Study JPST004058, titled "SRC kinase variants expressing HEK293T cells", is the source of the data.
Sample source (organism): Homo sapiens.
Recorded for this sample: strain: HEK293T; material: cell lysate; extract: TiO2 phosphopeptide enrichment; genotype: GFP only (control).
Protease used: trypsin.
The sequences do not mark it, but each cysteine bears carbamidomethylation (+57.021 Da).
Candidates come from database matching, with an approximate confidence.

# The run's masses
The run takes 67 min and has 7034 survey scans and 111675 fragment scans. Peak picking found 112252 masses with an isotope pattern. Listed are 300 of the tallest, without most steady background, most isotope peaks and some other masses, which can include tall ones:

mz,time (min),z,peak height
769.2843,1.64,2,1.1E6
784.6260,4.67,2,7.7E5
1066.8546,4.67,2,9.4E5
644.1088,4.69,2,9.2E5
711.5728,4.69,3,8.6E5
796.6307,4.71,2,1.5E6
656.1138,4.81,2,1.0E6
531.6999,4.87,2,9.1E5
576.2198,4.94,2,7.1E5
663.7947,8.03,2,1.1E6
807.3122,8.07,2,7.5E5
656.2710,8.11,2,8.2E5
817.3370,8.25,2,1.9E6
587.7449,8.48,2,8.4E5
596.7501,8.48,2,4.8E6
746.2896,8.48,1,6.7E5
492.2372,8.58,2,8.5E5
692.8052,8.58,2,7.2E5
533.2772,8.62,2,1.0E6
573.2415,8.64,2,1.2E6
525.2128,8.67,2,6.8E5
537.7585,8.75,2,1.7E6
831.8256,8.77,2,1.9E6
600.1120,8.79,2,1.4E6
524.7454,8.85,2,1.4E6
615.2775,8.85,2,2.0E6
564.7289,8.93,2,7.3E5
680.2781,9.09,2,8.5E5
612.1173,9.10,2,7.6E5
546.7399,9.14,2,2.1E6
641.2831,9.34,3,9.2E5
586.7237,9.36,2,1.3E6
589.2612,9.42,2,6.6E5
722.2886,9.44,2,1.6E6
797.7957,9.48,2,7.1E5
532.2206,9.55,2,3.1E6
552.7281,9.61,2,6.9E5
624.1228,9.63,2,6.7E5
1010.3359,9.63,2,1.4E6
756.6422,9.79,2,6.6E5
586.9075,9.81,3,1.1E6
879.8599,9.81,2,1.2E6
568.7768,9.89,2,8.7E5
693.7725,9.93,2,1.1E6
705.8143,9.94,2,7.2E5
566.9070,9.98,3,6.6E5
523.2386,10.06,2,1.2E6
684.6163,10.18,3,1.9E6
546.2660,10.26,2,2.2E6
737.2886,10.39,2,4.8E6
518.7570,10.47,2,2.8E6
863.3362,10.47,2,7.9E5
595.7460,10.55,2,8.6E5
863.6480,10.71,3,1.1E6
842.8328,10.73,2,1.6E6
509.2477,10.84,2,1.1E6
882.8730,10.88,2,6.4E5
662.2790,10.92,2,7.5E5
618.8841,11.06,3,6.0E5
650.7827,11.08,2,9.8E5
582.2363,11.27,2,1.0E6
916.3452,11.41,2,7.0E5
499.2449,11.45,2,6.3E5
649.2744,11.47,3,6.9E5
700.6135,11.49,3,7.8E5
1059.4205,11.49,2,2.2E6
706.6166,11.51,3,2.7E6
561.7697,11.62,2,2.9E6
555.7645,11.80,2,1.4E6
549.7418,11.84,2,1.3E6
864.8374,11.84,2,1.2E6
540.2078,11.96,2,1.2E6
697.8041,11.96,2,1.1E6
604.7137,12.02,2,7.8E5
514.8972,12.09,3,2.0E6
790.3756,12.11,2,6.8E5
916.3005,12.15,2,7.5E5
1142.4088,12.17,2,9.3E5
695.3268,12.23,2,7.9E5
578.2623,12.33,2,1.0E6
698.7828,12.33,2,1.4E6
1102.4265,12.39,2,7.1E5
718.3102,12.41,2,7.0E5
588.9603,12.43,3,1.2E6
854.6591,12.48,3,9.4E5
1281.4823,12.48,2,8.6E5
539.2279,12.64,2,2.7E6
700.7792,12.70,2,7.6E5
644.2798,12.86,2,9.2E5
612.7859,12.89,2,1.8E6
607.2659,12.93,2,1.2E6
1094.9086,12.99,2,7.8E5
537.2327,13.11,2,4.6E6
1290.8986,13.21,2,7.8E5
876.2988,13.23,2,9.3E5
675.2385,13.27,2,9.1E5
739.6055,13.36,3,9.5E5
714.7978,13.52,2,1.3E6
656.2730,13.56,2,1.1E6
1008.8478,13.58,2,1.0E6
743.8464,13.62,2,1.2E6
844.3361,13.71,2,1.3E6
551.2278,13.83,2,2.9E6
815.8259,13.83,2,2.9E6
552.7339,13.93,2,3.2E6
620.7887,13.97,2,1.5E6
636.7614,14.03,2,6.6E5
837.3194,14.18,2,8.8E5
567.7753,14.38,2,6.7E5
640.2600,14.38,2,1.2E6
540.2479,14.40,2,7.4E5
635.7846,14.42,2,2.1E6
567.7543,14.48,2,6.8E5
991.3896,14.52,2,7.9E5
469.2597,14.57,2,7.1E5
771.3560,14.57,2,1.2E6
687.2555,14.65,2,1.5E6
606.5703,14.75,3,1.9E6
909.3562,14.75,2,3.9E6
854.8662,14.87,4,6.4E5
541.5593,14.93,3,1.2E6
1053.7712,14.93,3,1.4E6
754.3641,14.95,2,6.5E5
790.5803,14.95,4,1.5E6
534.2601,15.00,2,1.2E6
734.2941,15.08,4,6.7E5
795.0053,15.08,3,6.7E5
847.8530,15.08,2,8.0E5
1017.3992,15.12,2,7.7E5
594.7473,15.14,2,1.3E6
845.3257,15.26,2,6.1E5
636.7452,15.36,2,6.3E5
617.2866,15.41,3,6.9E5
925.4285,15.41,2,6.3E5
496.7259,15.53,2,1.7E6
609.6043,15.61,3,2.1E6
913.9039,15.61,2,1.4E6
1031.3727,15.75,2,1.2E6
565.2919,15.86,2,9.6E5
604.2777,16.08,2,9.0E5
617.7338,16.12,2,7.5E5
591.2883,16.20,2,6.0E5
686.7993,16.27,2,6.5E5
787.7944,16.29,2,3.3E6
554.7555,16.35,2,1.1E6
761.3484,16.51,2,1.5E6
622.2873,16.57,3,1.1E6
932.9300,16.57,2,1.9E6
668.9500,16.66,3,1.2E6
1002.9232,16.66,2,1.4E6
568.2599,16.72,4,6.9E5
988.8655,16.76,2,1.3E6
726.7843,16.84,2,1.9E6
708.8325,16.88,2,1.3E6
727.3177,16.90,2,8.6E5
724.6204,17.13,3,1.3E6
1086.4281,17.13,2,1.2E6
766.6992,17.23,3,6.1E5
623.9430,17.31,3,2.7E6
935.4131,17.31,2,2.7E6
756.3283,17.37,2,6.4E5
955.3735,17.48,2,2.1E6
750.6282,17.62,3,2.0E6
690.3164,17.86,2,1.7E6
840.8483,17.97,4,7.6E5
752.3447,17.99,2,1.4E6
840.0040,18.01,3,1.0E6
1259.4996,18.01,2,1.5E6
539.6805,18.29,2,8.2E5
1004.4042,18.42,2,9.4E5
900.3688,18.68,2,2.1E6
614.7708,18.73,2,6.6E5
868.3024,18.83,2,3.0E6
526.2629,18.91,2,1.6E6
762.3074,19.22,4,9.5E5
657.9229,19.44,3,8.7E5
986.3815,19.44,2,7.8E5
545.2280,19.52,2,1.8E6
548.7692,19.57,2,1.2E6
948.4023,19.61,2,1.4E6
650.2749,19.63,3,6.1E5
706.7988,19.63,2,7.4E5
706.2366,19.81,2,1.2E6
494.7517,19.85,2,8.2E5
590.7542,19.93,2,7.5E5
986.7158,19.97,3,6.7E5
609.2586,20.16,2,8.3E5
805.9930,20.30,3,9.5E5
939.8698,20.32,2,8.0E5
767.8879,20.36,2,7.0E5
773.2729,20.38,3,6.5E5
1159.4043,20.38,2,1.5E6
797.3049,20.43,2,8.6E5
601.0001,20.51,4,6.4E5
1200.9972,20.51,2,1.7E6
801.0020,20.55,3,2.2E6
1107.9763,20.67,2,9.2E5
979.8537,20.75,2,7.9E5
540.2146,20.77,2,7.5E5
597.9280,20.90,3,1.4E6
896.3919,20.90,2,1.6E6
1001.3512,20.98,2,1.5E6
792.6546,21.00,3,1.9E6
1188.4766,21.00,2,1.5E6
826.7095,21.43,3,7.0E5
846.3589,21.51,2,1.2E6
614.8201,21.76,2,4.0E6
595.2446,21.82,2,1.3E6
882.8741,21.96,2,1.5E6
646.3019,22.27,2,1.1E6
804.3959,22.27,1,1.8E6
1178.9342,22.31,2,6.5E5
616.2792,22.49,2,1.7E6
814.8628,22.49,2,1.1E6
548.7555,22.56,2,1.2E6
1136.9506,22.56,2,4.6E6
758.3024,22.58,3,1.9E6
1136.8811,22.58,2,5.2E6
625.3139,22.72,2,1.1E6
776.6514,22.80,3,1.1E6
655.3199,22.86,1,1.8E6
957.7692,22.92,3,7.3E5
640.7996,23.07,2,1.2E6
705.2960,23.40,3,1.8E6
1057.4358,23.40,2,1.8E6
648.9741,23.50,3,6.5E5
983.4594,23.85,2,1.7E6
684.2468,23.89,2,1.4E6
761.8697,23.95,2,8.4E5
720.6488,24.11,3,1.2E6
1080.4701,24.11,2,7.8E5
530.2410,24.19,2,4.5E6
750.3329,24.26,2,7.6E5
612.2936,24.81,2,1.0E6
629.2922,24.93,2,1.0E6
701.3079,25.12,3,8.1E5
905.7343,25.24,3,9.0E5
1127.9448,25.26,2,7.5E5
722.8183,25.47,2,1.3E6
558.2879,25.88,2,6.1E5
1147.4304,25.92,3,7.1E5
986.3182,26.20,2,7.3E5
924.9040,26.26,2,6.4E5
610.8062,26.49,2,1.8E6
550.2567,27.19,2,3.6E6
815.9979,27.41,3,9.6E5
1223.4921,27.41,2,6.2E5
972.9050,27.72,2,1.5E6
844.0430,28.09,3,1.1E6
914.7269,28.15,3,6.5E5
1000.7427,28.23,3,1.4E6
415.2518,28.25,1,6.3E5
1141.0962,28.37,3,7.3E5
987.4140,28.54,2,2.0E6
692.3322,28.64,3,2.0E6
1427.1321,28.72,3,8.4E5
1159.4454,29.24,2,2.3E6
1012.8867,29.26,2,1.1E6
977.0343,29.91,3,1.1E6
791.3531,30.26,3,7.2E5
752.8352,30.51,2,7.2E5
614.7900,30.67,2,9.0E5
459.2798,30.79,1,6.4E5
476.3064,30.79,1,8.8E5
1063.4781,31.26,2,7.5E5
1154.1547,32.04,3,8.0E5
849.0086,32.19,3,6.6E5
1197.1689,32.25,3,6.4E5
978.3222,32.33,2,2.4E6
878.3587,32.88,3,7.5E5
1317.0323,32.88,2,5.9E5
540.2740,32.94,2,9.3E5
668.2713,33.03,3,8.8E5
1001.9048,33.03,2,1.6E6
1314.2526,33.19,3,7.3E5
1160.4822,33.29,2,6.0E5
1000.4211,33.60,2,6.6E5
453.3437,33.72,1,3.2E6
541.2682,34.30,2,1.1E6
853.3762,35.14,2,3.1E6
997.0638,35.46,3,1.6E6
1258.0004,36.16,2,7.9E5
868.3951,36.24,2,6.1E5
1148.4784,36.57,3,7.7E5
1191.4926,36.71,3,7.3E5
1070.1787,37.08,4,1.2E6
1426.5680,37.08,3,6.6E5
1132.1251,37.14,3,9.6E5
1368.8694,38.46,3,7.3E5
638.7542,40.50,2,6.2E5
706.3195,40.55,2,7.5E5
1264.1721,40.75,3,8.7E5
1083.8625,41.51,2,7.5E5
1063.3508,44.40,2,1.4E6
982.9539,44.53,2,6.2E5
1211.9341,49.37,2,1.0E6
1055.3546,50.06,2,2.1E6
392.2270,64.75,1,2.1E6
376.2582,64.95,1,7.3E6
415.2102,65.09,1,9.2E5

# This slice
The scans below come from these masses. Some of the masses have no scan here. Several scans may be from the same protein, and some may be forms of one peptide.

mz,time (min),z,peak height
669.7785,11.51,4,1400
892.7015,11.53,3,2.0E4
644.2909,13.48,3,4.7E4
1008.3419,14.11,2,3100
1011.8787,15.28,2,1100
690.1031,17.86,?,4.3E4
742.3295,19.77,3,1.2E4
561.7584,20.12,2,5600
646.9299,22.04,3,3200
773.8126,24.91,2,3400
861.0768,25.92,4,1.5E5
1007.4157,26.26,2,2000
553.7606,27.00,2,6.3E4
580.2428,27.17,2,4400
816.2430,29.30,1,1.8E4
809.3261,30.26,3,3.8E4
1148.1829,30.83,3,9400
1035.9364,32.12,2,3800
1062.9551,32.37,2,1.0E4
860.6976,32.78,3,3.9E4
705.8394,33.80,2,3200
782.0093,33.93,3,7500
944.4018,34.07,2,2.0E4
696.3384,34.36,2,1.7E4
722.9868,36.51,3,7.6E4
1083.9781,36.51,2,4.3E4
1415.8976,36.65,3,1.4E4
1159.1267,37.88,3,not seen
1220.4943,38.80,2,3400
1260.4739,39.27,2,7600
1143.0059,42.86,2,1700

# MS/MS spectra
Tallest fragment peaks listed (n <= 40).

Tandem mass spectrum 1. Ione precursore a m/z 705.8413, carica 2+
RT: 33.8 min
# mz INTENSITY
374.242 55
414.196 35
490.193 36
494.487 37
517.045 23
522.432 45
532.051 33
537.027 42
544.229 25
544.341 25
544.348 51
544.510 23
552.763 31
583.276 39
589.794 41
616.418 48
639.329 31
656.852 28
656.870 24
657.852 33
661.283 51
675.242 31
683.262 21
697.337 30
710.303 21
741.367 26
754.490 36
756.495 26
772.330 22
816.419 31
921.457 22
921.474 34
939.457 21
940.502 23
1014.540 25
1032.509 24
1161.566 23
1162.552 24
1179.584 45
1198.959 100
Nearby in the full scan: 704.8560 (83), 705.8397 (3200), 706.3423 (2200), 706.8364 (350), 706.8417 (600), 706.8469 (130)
Proposed peptide: TMQES(+79.97)PLGLQVK
How sure: 0.90
From: Myeloid zinc finger 1 (MZF1, P28698)
What each peak is: 374.242 [y3], 490.193 [b4], 544.348 [y5], 589.794 [y10 2+], 656.852 [prec-H3PO4 2+], 697.337 [prec-NH3 2+], 754.490 [y7], 921.474 [y8], 939.457 [b9-H3PO4], 1032.509 [y9-H2O], 1161.566 [y10-NH3]

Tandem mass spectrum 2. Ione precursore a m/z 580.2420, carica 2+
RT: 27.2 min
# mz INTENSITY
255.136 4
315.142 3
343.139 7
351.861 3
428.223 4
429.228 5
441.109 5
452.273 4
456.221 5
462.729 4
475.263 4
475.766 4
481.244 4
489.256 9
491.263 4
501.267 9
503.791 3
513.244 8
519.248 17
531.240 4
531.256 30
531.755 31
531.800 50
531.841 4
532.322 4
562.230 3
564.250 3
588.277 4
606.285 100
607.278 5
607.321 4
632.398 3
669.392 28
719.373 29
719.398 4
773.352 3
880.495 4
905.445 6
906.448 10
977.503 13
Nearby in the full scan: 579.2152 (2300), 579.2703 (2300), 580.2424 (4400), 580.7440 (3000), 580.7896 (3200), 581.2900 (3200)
Proposed peptide: SS(+79.97)WLSTEGGR
How sure: 0.55
Alternatives: S(+79.97)SWLSTEGGR (0.45)
From: Rab11 family-interacting protein 5 (RAB11FIP5, Q9BXF6)
What each peak is (top candidate): 343.139 [b3-H3PO4], 441.109 [b3], 456.221 [b4-H3PO4], 519.248 [y5], 531.256 [prec-H3PO4 2+], 531.755 [prec-H3PO4 2+ M+1], 588.277 [y6-H2O], 606.285 [y6], 719.373 [y7], 773.352 [b7-H3PO4], 905.445 [y8]

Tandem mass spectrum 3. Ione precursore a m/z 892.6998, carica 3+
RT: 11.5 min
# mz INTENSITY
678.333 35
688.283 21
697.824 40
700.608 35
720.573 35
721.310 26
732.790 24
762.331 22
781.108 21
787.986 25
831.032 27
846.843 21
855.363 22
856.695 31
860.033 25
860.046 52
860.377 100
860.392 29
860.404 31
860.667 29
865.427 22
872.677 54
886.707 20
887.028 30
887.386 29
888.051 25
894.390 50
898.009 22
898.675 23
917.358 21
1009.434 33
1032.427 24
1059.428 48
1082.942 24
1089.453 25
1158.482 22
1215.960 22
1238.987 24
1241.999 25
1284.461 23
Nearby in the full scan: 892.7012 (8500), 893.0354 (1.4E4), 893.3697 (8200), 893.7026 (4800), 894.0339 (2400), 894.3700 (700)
Proposed peptide: AQDGENEKNS(+79.97)EKEQDSEVSEDTK
How sure: 0.90
From: SWI/SNF complex subunit SMARCC1 (SMARCC1, Q92922)
What each peak is: 678.333 [y6], 697.824 [y12 2+], 721.310 [b13-H3PO4 2+], 762.331 [y13 2+], 787.986 [y20 3+], 855.363 [b8-NH3], 860.033 [prec-H3PO4 3+], 886.707 [prec-H2O 3+], 887.028 [prec-NH3 3+], 894.390 [y8], 1009.434 [y9], 1238.987 [y21 2+]

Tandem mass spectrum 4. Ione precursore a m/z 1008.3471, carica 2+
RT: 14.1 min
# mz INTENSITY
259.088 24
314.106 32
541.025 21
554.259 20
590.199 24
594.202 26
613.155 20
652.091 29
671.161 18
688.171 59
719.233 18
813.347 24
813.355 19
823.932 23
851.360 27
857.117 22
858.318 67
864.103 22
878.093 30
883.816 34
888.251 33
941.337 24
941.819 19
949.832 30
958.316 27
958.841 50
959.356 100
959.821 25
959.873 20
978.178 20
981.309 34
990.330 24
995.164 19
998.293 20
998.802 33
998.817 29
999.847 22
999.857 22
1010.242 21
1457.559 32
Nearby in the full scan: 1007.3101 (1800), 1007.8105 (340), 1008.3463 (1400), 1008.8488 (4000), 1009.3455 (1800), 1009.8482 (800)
Proposed peptide: SHVTEEEEEEEEEES(+79.97)D
How sure: 0.50
From: snRNA-activating protein complex subunit 5 (SNAPC5, O75971), if the peptide is right
What each peak is: 554.259 [b5], 590.199 [y5-H3PO4], 688.171 [y5], 719.233 [y6-H3PO4], 858.318 [b14 2+], 941.819 [b15 2+], 959.356 [prec-H3PO4 2+], 999.847 [prec-NH3 2+], 1457.559 [b12]

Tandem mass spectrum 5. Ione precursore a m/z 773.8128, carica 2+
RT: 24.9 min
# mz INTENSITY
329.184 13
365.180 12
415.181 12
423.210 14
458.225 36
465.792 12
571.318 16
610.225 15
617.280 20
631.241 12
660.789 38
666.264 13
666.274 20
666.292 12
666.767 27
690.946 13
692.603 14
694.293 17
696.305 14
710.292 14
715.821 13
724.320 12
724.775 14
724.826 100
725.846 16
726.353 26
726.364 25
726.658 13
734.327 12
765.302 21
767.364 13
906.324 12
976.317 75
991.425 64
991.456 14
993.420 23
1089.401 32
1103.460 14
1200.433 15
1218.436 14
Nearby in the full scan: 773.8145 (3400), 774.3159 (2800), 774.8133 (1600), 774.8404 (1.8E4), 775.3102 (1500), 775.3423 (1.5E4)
Proposed peptide: GASLELS(+79.97)DDDTESK
How sure: 0.90
Alternatives: GASLELSDDDTES(+79.97)K (0.05)
From: Myosin-10 (MYH10, P35580)
What each peak is (top candidate): 329.184 [b4], 458.225 [b5], 571.318 [b6], 617.280 [y11-H3PO4 2+], 660.789 [y12-H3PO4 2+], 666.264 [y11 2+], 694.293 [y6], 696.305 [y13-H3PO4 2+], 724.826 [prec-H3PO4 2+], 765.302 [prec-NH3 2+], 976.317 [y8], 991.425 [y9-H3PO4], 1089.401 [y9], 1200.433 [y10-H2O], 1218.436 [y10]

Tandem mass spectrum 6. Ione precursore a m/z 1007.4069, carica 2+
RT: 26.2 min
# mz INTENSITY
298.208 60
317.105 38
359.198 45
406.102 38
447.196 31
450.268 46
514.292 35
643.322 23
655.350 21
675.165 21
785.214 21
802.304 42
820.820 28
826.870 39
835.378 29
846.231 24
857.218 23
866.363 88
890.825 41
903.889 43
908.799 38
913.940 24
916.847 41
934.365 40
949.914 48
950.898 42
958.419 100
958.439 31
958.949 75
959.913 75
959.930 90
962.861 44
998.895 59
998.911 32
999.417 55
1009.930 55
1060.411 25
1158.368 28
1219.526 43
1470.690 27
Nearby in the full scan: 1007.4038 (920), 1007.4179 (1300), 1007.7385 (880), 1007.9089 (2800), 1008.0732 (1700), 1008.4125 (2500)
Proposed peptide: IALESEGRPEEQMES(+79.97)DN
How sure: 0.99
From: Sequestosome-1 (SQSTM1, Q13501)
What each peak is: 298.208 [b3], 317.105 [y3-H3PO4], 514.292 [b5], 643.322 [b6], 675.165 [y5], 785.214 [y6-H2O], 866.363 [y15-H3PO4 2+], 958.419 [prec-H3PO4 2+], 998.895 [prec-NH3 2+], 1158.368 [y9], 1470.690 [b13]

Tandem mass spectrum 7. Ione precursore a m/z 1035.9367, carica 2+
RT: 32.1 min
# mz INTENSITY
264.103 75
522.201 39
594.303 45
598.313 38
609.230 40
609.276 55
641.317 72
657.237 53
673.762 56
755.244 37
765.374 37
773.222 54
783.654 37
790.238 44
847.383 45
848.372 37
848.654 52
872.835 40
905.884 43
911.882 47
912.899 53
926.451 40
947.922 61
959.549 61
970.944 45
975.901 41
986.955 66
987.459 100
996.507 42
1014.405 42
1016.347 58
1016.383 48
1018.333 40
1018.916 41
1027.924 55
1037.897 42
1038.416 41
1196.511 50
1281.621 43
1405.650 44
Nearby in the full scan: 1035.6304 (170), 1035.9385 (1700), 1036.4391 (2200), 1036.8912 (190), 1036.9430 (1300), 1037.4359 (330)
Proposed peptide: NFMEST(+79.97)PEPRPNEWEK
How sure: 0.75
Alternatives: NFMES(+79.97)TPEPRPNEWEK (0.15)
From: Band 4.1-like protein 2 (EPB41L2, O43491)
What each peak is (top candidate): 522.201 [b4], 594.303 [internal PRPNE], 609.230 [b5], 641.317 [y10 2+], 773.222 [b6-NH3], 790.238 [b6], 986.955 [prec-H3PO4 2+], 987.459 [prec-H3PO4 2+ M+1], 1016.347 [b8], 1281.621 [y10]

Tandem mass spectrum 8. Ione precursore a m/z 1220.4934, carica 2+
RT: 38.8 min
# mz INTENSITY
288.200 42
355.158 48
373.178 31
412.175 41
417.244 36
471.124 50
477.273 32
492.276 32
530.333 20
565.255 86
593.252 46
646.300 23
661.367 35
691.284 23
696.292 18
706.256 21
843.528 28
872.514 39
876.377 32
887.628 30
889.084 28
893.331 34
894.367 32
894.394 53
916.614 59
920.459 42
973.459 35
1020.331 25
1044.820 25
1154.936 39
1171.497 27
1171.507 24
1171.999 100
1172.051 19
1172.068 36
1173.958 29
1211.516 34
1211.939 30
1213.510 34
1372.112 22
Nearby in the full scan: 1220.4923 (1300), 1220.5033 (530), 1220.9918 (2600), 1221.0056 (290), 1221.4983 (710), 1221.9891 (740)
Proposed peptide: TAAGEYDSVSES(+79.97)EDEEMLEIR
How sure: 0.45
Alternatives: TAAGEYDSVS(+79.97)ESEDEEMLEIR (0.25); TAAGEYDS(+79.97)VSESEDEEMLEIR (0.15)
From: GTP-binding protein 4 (GTPBP4, Q9BZE4)
What each peak is (top candidate): 288.200 [y2], 412.175 [b5-H2O], 417.244 [y3], 530.333 [y4], 565.255 [a6], 593.252 [b6], 661.367 [y5], 876.377 [b9-H2O], 894.394 [b9], 1171.507 [prec-H3PO4 2+]

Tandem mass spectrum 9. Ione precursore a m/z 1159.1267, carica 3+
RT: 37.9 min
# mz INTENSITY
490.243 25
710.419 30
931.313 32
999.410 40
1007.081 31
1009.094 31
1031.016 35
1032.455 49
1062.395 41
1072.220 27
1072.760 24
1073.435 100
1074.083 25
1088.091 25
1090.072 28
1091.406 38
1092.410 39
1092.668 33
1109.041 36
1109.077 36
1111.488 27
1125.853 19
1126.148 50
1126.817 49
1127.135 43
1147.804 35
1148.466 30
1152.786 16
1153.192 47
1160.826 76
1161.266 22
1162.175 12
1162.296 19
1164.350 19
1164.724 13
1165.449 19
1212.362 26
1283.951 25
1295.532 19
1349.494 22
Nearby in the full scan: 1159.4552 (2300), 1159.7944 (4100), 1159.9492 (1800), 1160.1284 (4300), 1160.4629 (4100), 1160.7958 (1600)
Proposed peptide: unassigned

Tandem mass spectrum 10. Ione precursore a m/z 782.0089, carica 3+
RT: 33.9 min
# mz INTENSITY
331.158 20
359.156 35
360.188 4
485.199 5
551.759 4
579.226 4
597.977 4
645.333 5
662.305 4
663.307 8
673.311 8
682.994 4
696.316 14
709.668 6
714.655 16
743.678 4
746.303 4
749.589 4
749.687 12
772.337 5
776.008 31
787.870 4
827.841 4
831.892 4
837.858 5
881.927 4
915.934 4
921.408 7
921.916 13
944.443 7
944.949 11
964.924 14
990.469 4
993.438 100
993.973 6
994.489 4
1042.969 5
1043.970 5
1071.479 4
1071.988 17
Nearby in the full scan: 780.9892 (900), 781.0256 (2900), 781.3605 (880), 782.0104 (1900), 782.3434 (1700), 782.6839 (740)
Proposed peptide: DSGVGSGLEAQESWERLS(+79.97)DGGK
How sure: 0.55
Alternatives: DSGVGSGLEAQES(+79.97)WERLSDGGK (0.30)
From: Sterol regulatory element-binding protein cleavage-activating protein (SCAP, Q12770)
What each peak is (top candidate): 359.156 [b4], 485.199 [b6-H2O], 673.311 [b8], 714.655 [y20 3+], 776.008 [prec-H2O 3+], 827.841 [y14-NH3 2+], 915.934 [y17-H3PO4 2+], 921.408 [y16 2+], 921.916 [y16 2+ M+1], 944.443 [y18-H3PO4 2+], 944.949 [y18-H3PO4 2+ M+1], 964.924 [y17 2+], 993.438 [y18 2+], 993.973 [y19-H3PO4 2+], 1042.969 [y19 2+], 1071.479 [y20 2+]

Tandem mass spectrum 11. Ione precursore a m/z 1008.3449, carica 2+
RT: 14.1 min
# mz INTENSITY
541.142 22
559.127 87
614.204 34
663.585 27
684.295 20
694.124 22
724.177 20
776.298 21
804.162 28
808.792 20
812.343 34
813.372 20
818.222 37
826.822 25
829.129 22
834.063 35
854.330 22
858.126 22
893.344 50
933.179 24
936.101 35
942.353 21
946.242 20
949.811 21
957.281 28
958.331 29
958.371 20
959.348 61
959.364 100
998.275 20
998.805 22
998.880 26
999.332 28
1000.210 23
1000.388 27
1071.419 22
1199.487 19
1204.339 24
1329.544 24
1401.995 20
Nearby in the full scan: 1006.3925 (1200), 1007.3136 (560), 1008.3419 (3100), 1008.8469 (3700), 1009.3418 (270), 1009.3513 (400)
Proposed peptide: no peptide assigned

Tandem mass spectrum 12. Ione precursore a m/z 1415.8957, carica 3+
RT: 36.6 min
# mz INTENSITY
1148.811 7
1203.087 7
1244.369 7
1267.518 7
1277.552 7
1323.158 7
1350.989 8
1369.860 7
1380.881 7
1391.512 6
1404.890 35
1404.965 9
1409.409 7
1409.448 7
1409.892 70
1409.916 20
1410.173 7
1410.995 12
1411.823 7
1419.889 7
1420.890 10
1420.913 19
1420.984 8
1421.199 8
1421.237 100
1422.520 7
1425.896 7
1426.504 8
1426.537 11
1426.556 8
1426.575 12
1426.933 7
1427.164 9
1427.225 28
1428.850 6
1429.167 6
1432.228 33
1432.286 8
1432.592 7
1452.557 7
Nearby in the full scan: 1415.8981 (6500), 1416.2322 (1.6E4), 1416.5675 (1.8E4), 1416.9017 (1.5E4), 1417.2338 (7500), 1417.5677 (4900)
Proposed peptide: unassigned

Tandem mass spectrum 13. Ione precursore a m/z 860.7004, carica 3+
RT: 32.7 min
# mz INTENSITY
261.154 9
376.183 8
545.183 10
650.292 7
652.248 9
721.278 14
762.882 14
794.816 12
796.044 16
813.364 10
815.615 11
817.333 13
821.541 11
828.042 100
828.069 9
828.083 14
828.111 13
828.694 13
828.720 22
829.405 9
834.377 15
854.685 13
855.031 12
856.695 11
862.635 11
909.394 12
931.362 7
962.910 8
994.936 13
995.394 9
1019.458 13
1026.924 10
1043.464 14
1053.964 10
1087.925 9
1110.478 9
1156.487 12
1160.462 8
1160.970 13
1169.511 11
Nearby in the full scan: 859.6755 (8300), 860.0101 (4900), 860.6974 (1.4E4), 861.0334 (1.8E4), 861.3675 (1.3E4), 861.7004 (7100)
Proposed peptide: RDS(+79.97)GVGSGLEAQESWERLS(+79.97)DGGK
How sure: 0.60
Alternatives: RDS(+79.97)GVGSGLEAQES(+79.97)WERLSDGGK (0.10); RDSGVGS(+79.97)GLEAQESWERLS(+79.97)DGGK (0.10); RDSGVGSGLEAQES(+79.97)WERLS(+79.97)DGGK (0.05)
From: Sterol regulatory element-binding protein cleavage-activating protein (SCAP, Q12770)
What each peak is (top candidate): 261.154 [y3], 376.183 [y4], 652.248 [b6], 721.278 [b7-H2O], 828.042 [prec-H3PO4 3+], 854.685 [prec-H2O 3+], 855.031 [prec-NH3 3+], 909.394 [b9], 962.910 [b17 2+], 1019.458 [b18 2+], 1053.964 [b19-H3PO4 2+], 1110.478 [y9-NH3], 1160.462 [b20 2+], 1160.970 [b20 2+ M+1]

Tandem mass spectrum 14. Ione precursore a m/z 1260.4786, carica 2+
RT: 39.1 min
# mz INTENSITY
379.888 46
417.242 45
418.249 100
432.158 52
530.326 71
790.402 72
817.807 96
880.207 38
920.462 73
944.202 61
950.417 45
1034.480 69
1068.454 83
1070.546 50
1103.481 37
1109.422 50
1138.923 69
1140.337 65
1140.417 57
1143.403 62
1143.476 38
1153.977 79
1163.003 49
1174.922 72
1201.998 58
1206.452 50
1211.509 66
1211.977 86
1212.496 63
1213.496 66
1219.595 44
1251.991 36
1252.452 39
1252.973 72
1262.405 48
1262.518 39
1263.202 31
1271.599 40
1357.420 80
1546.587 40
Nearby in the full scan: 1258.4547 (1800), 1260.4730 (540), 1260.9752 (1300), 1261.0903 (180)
Proposed peptide: T(+79.97)AAGEYDSVSES(+79.97)EDEEMLEIR
How sure: 0.30
Alternatives: TAAGEYDS(+79.97)VSES(+79.97)EDEEMLEIR (0.25); TAAGEY(+79.97)DSVSES(+79.97)EDEEMLEIR (0.10); T(+79.97)AAGEYDSVS(+79.97)ESEDEEMLEIR (0.10)
From: GTP-binding protein 4 (GTPBP4, Q9BZE4), if the peptide is right
What each peak is (top candidate): 417.242 [y3], 530.326 [y4], 790.402 [y6], 1034.480 [y8], 1357.420 [b12], 1546.587 [y12]

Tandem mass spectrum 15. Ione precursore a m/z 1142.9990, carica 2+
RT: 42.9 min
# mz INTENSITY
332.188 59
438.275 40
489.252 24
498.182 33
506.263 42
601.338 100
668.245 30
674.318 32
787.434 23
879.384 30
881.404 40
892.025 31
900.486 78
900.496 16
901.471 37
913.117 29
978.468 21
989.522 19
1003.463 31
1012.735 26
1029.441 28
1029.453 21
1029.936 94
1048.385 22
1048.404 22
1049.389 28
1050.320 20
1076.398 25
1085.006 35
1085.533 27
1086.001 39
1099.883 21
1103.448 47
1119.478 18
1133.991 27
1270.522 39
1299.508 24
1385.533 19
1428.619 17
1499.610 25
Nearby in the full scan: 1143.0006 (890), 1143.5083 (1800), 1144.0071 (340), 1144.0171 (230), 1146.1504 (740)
Proposed peptide: INPIYDALSYSS(+79.97)PSDSYQGK
How sure: 0.85
From: Nectin-2 (NECTIN2, Q92692)
What each peak is: 438.275 [b4], 601.338 [b5], 881.404 [y8], 900.486 [b8], 1029.441 [y18 2+], 1048.404 [y9], 1385.533 [y12]

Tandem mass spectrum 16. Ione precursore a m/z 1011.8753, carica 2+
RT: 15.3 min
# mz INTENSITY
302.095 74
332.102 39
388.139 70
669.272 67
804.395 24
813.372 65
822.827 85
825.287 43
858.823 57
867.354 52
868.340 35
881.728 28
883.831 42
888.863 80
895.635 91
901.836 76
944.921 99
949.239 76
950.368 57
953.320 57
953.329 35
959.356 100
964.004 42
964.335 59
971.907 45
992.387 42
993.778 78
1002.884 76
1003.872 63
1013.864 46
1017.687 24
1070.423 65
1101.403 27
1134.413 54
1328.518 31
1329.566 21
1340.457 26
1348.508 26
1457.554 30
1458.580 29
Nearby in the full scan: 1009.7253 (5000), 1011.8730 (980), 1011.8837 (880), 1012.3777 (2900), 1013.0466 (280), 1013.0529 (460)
Proposed peptide: SHVTEEEEEEEEEESDS
How sure: 0.90
From: snRNA-activating protein complex subunit 5 (SNAPC5, O75971)
What each peak is: 901.836 [b15 2+], 953.320 [y8], 959.356 [b16 2+], 1002.884 [prec-H2O 2+], 1070.423 [b9], 1328.518 [b11], 1340.457 [y11], 1457.554 [b12]

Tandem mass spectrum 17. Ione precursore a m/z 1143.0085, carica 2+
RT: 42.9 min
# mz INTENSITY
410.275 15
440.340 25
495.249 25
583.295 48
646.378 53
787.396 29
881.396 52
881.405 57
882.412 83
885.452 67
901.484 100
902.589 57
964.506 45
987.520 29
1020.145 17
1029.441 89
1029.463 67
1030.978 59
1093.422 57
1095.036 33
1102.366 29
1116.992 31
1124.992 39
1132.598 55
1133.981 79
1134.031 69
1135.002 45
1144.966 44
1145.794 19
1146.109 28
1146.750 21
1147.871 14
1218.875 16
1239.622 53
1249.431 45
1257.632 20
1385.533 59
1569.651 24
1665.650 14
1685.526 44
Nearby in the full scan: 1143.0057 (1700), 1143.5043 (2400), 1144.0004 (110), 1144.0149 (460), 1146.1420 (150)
Proposed peptide: INPIYDALSYSS(+79.97)PSDSYQGK
How sure: 0.50
Alternatives: INPIYDALSYS(+79.97)SPSDSYQGK (0.25); INPIYDALSY(+79.97)SSPSDSYQGK (0.10)
From: Nectin-2 (NECTIN2, Q92692)
What each peak is (top candidate): 495.249 [y4], 787.396 [b7], 881.396 [y8], 987.520 [b9], 1029.441 [y18 2+], 1133.981 [prec-H2O 2+], 1385.533 [y12], 1569.651 [y14]

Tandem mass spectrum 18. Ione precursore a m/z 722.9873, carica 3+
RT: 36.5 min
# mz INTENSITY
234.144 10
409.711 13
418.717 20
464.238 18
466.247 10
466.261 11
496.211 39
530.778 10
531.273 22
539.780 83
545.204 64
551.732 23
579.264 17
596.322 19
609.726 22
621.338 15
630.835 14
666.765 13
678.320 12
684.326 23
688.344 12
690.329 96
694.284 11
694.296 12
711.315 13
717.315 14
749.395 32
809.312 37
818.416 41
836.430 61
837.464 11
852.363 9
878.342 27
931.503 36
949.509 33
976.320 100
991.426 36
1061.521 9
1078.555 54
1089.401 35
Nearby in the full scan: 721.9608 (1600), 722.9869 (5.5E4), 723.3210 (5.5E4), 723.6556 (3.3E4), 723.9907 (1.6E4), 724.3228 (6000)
Against scan 5, this peptide measures about 620.33 Da heavier. Shared peaks include that scan's y6, y8 and y9. Shifted by that mass: that scan's b4 to 949.509 (b9 here), b5 to 1078.555 (b10 here).
Proposed peptide: QLHLEGASLELS(+79.97)DDDTESK
How sure: 0.99
From: Myosin-10 (MYH10, P35580)
What each peak is: 234.144 [y2], 409.711 [b8-H2O 2+], 418.717 [b8 2+], 464.238 [y4], 496.211 [y9-H3PO4 2+], 530.778 [b10-H2O 2+], 531.273 [b10-NH3 2+], 539.780 [b10 2+], 545.204 [y9 2+], 579.264 [y5], 596.322 [b11 2+], 609.726 [y10 2+], 621.338 [b5], 630.835 [b12-H3PO4 2+], 688.344 [b13-H3PO4 2+], 690.329 [prec-H3PO4 3+], 694.284 [y6], 717.315 [prec-NH3 3+], 749.395 [b7], 809.312 [y7], 818.416 [b8-H2O], 836.430 [b8], 852.363 [b15 2+], 878.342 [y8-H3PO4], 931.503 [b9-H2O], 949.509 [b9], 976.320 [y8], 991.426 [y9-H3PO4], 1061.521 [b10-NH3], 1078.555 [b10], 1089.401 [y9]

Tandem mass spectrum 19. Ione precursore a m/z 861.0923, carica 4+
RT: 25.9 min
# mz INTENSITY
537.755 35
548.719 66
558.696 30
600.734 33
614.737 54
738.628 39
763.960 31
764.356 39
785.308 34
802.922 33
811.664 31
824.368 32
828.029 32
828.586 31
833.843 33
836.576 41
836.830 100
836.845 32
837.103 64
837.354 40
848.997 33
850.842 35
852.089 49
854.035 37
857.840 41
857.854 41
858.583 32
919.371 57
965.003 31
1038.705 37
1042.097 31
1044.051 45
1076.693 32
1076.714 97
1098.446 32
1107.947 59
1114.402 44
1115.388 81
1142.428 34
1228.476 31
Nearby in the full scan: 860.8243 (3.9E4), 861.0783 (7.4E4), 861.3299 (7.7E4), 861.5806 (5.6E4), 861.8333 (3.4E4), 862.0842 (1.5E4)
Proposed peptide: no reliable match

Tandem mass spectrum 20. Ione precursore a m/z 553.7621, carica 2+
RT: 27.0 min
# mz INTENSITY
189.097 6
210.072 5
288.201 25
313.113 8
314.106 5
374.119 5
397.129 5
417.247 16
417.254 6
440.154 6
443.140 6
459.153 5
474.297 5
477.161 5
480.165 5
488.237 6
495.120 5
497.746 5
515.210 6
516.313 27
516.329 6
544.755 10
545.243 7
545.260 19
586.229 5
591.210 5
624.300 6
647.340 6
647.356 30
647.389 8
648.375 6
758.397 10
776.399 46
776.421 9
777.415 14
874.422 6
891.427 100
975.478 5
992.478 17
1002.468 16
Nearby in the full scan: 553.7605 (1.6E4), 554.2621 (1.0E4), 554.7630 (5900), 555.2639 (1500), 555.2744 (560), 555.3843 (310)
Proposed peptide: NTDEMVELR
How sure: 0.99
From: Heterogeneous nuclear ribonucleoprotein K (HNRNPK, P61978)
What each peak is: 288.201 [y2], 313.113 [b3-H2O], 417.247 [y3], 443.140 [b4-NH3], 516.313 [y4], 544.755 [prec-H2O 2+], 591.210 [b5], 647.356 [y5], 776.399 [y6], 891.427 [y7], 992.478 [y8]

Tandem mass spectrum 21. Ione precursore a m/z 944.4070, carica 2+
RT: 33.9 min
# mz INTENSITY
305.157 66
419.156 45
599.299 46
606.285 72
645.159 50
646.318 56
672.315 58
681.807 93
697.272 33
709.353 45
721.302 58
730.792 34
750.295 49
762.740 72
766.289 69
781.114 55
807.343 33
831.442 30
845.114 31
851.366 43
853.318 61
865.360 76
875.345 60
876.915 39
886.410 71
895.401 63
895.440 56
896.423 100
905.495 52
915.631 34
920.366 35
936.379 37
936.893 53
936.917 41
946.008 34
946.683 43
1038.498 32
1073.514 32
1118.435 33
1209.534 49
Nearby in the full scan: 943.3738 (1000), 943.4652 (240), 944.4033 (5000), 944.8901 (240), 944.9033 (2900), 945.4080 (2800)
Proposed peptide: HS(+79.97)GGFLSSPADFSQENK
How sure: 0.45
Alternatives: HSGGFLS(+79.97)SPADFSQENK (0.10)
From: Lysine-specific demethylase 3B (KDM3B, Q7LBC6), if the peptide is right
What each peak is (top candidate): 766.289 [b7], 853.318 [b8], 895.401 [prec-H3PO4 2+], 1118.435 [b11-H2O], 1209.534 [y11]

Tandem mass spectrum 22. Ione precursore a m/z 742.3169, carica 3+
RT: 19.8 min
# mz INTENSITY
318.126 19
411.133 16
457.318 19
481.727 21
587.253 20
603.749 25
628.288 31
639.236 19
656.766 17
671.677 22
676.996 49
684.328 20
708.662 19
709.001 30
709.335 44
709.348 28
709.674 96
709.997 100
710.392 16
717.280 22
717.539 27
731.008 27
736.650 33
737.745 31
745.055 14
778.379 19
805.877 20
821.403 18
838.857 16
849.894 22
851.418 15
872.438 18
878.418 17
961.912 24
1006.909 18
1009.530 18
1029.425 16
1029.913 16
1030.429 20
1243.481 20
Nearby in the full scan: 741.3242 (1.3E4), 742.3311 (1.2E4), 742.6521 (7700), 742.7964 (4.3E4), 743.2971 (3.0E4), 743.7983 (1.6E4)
Proposed peptide: SGTGS(+79.97)GGSTPHISGPGPGRPSS(+79.97)K
How sure: 0.20
Alternatives: SGTGS(+79.97)GGSTPHISGPGPGRPS(+79.97)SK (0.20); S(+79.97)GTGSGGSTPHISGPGPGRPSS(+79.97)K (0.15); S(+79.97)GTGSGGSTPHISGPGPGRPS(+79.97)SK (0.15)
From: BCL11 transcription factor A (BCL11A, Q9H165), if the peptide is right
What each peak is (top candidate): 481.727 [y9 2+], 603.749 [b13 2+], 710.392 [y7-H3PO4], 736.650 [prec-NH3 3+], 821.403 [y16 2+], 849.894 [y17 2+], 878.418 [y18 2+], 961.912 [y19 2+]

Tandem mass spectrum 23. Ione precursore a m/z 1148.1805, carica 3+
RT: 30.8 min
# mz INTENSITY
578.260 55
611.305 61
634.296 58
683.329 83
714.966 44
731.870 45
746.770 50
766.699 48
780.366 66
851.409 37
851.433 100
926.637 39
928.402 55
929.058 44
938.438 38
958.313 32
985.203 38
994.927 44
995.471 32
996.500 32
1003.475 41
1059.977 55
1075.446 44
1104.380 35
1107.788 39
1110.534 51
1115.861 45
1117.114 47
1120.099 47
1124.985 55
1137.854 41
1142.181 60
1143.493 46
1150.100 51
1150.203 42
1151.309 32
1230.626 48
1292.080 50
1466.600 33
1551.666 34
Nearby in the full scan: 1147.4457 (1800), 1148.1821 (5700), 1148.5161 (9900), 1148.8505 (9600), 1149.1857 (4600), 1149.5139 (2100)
Proposed peptide: QVLTAPGS(+79.97)AGQPRSEDEDSLEEAGSPAPGPCPR
How sure: 0.25
Alternatives: QVLT(+79.97)APGSAGQPRSEDEDSLEEAGSPAPGPCPR (0.10); QVLTAPGSAGQPRS(+79.97)EDEDSLEEAGSPAPGPCPR (0.10); QVLTAPGSAGQPRSEDEDS(+79.97)LEEAGSPAPGPCPR (0.10)
From: Kelch domain-containing protein 4 (KLHDC4, Q8TBB5), if the peptide is right
What each peak is (top candidate): 683.329 [y6], 780.366 [b15 2+], 851.409 [y8], 938.438 [y9], 994.927 [b19-NH3 2+], 995.471 [y10], 1059.977 [b20 2+], 1142.181 [prec-H2O 3+], 1551.666 [y30 2+]

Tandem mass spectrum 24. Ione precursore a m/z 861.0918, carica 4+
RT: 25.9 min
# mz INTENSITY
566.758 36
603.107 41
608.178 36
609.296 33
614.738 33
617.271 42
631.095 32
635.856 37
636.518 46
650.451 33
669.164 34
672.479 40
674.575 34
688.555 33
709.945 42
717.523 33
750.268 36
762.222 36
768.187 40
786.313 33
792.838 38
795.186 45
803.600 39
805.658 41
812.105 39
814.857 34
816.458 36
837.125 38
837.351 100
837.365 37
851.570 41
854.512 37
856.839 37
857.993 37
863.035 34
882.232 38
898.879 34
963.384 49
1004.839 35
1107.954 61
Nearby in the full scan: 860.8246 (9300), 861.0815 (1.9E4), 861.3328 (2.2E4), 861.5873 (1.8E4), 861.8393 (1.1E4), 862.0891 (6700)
Proposed peptide: unidentified

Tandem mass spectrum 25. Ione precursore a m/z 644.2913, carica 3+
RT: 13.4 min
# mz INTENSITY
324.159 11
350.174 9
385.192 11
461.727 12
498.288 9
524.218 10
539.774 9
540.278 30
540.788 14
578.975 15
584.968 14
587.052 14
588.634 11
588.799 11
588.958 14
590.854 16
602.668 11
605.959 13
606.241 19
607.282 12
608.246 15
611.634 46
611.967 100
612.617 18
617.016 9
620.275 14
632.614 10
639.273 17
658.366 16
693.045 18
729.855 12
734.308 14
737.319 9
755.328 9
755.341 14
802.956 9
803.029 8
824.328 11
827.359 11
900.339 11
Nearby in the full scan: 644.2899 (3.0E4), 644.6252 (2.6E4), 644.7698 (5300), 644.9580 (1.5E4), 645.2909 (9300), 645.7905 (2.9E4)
Proposed peptide: RKHS(+79.97)PS(+79.97)PPPPTPTESR
How sure: 0.50
From: SWI/SNF complex subunit SMARCC1 (SMARCC1, Q92922), if the peptide is right
What each peak is: 385.192 [y7-H2O 2+], 524.218 [b8 2+], 539.774 [y10 2+], 611.634 [prec-H3PO4 3+], 611.967 [prec-H3PO4 3+ M+1], 755.341 [b6-H3PO4]

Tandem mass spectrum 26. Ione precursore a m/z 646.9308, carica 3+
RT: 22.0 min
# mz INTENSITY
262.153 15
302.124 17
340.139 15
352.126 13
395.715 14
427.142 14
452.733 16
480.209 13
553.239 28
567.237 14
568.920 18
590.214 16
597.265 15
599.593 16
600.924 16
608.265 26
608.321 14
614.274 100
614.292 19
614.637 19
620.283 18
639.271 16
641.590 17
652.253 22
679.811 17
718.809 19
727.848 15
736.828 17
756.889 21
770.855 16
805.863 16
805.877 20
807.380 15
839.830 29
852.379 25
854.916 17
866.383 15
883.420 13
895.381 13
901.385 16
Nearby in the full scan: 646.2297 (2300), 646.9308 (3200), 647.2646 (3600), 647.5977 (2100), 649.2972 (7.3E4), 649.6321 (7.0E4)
Proposed peptide: HYS(+79.97)DHWEDERLESR
How sure: 0.65
Alternatives: HYSDHWEDERLES(+79.97)R (0.20)
From: Histone-lysine N-methyltransferase SETD2 (SETD2, Q9BYW2)
What each peak is (top candidate): 262.153 [y2], 452.733 [y7 2+], 614.274 [prec-H3PO4 3+], 770.855 [y12-H3PO4 2+], 852.379 [y13-H3PO4 2+]

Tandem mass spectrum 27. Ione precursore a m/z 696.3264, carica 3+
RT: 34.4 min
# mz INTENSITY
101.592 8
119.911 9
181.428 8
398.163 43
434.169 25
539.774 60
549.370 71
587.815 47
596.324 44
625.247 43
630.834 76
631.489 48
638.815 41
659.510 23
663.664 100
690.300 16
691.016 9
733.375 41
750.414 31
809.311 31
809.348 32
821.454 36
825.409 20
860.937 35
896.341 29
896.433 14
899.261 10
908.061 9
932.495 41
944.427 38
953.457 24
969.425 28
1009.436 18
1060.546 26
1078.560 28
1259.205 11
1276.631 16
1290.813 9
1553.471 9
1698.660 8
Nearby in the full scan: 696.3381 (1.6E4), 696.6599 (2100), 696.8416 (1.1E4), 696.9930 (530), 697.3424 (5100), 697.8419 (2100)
Against scan 18, the neutral mass is about 79.98 Da lighter. Recurring here: that scan's b10, b10 2+, b11 2+ and y7. Moved by the same mass: that scan's y8 to 896.341, y9 to 1009.436.
Proposed peptide: QLHLEGASLELSDDDTESK
How sure: 0.60
From: Myosin-10 (MYH10, P35580), if the peptide is right
What each peak is: 539.774 [b10 2+], 587.815 [b11-NH3 2+], 596.324 [b11 2+], 630.834 [b12-H2O 2+], 809.311 [y7], 896.341 [y8], 932.495 [b9-NH3], 1009.436 [y9], 1060.546 [b10-H2O], 1078.560 [b10]

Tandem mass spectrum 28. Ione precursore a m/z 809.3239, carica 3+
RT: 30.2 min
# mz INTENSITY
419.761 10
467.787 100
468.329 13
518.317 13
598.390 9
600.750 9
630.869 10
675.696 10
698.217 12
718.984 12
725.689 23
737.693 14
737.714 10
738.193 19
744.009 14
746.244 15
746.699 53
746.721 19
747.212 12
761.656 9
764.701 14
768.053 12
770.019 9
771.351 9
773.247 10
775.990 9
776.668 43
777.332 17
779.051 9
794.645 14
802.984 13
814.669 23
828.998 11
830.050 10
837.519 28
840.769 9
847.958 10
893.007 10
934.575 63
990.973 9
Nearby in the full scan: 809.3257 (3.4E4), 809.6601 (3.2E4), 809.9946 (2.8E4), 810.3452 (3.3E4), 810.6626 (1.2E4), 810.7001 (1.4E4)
Proposed peptide: unassigned

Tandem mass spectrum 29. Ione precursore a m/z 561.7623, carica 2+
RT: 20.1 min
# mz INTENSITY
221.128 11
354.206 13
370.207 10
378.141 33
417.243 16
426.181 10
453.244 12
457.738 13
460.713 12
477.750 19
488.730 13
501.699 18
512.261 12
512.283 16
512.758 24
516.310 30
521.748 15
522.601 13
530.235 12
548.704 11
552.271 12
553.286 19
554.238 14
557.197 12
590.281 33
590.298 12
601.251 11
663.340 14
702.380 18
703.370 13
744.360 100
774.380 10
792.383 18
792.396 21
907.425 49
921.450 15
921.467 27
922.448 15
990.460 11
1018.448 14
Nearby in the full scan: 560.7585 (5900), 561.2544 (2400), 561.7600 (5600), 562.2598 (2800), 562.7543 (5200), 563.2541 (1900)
Against scan 20, the neutral mass is about 16.00 Da heavier. Shared peaks include scan 20's y3 and y4. Shifted by that mass: scan 20's y5 to 663.340, y6 to 792.396, y7 to 907.425.
Proposed peptide: NTDEM(+15.99)VELR
How sure: 0.99
From: Heterogeneous nuclear ribonucleoprotein K (HNRNPK, P61978)
What each peak is: 417.243 [y3], 516.310 [y4], 663.340 [y5], 774.380 [y6-H2O], 792.396 [y6], 907.425 [y7], 990.460 [y8-H2O]

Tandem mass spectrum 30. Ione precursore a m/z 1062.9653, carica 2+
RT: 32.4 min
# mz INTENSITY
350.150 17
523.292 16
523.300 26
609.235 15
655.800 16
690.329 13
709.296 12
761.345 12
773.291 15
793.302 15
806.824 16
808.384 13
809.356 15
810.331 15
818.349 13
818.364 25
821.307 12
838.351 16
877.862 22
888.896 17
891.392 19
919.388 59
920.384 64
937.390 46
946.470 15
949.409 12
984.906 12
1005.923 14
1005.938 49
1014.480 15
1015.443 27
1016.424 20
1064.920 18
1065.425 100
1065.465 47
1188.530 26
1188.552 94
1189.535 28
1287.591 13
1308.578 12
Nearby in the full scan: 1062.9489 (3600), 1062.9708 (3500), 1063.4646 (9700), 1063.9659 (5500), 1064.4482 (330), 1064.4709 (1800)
Proposed peptide: YWEEETVPTTAGAS(+79.97)PGPPR
How sure: 0.90
From: WD repeat-containing protein 46 (WDR46, O15213)
What each peak is: 350.150 [b2], 523.300 [y5], 761.345 [y7], 818.349 [y8], 919.388 [b7-H2O], 920.384 [b7-H2O M+1], 937.390 [b7], 1016.424 [b8-H2O], 1188.530 [y12], 1189.535 [y12 M+1], 1287.591 [y13]

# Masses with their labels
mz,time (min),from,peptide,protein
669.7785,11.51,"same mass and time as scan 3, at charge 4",AQDGENEKNS(+79.97)EKEQDSEVSEDTK,SMARCC1
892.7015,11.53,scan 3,AQDGENEKNS(+79.97)EKEQDSEVSEDTK,SMARCC1
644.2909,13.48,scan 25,RKHS(+79.97)PS(+79.97)PPPPTPTESR (only a guess),"SMARCC1, if the peptide is right"
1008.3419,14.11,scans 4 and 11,SHVTEEEEEEEEEES(+79.97)D (only a guess),"SNAPC5, if the peptide is right"
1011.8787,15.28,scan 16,SHVTEEEEEEEEEESDS,SNAPC5
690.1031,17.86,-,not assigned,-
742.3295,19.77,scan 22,SGTGS(+79.97)GGSTPHISGPGPGRPSS(+79.97)K (only a guess),"BCL11A, if the peptide is right"
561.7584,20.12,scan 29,NTDEM(+15.99)VELR,HNRNPK
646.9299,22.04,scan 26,HYS(+79.97)DHWEDERLESR (site uncertain),SETD2
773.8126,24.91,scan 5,GASLELS(+79.97)DDDTESK (site uncertain),MYH10
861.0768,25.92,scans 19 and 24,not assigned,-
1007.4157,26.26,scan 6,IALESEGRPEEQMES(+79.97)DN,SQSTM1
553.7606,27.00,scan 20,NTDEMVELR,HNRNPK
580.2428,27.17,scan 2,SS(+79.97)WLSTEGGR (site uncertain),RAB11FIP5
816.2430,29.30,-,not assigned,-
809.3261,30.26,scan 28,not assigned,-
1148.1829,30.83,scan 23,QVLTAPGS(+79.97)AGQPRSEDEDSLEEAGSPAPGPCPR (only a guess),"KLHDC4, if the peptide is right"
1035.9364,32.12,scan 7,NFMEST(+79.97)PEPRPNEWEK (site uncertain),EPB41L2
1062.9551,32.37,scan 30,YWEEETVPTTAGAS(+79.97)PGPPR,WDR46
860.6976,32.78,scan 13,RDS(+79.97)GVGSGLEAQESWERLS(+79.97)DGGK (site uncertain),SCAP
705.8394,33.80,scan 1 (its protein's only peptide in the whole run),TMQES(+79.97)PLGLQVK,MZF1 (rests on one peptide)
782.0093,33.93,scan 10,DSGVGSGLEAQESWERLS(+79.97)DGGK (site uncertain),SCAP
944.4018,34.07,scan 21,HS(+79.97)GGFLSSPADFSQENK (only a guess),"KDM3B, if the peptide is right"
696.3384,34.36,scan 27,QLHLEGASLELSDDDTESK (uncertain),"MYH10, if the peptide is right"
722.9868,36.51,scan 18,QLHLEGASLELS(+79.97)DDDTESK,MYH10
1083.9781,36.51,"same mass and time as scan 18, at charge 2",QLHLEGASLELS(+79.97)DDDTESK,MYH10
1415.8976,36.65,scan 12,not assigned,-
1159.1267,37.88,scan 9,not assigned,-
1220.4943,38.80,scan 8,TAAGEYDSVSES(+79.97)EDEEMLEIR (site uncertain),GTPBP4
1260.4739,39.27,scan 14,T(+79.97)AAGEYDSVSES(+79.97)EDEEMLEIR (only a guess),"GTPBP4, if the peptide is right"
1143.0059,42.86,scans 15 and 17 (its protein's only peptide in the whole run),INPIYDALSYSS(+79.97)PSDSYQGK,NECTIN2 (rests on one peptide)

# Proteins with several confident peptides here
- Scans 5 and 18: 2 peptides of Myosin-10 (MYH10, P35580). These scans cover residues 1945-1963 of its 1976 residues. Scan 27 may belong here too.
- Scans 10 and 13: 2 peptides of Sterol regulatory element-binding protein cleavage-activating protein (SCAP, Q12770). These scans cover residues 820-842 of its 1279 residues.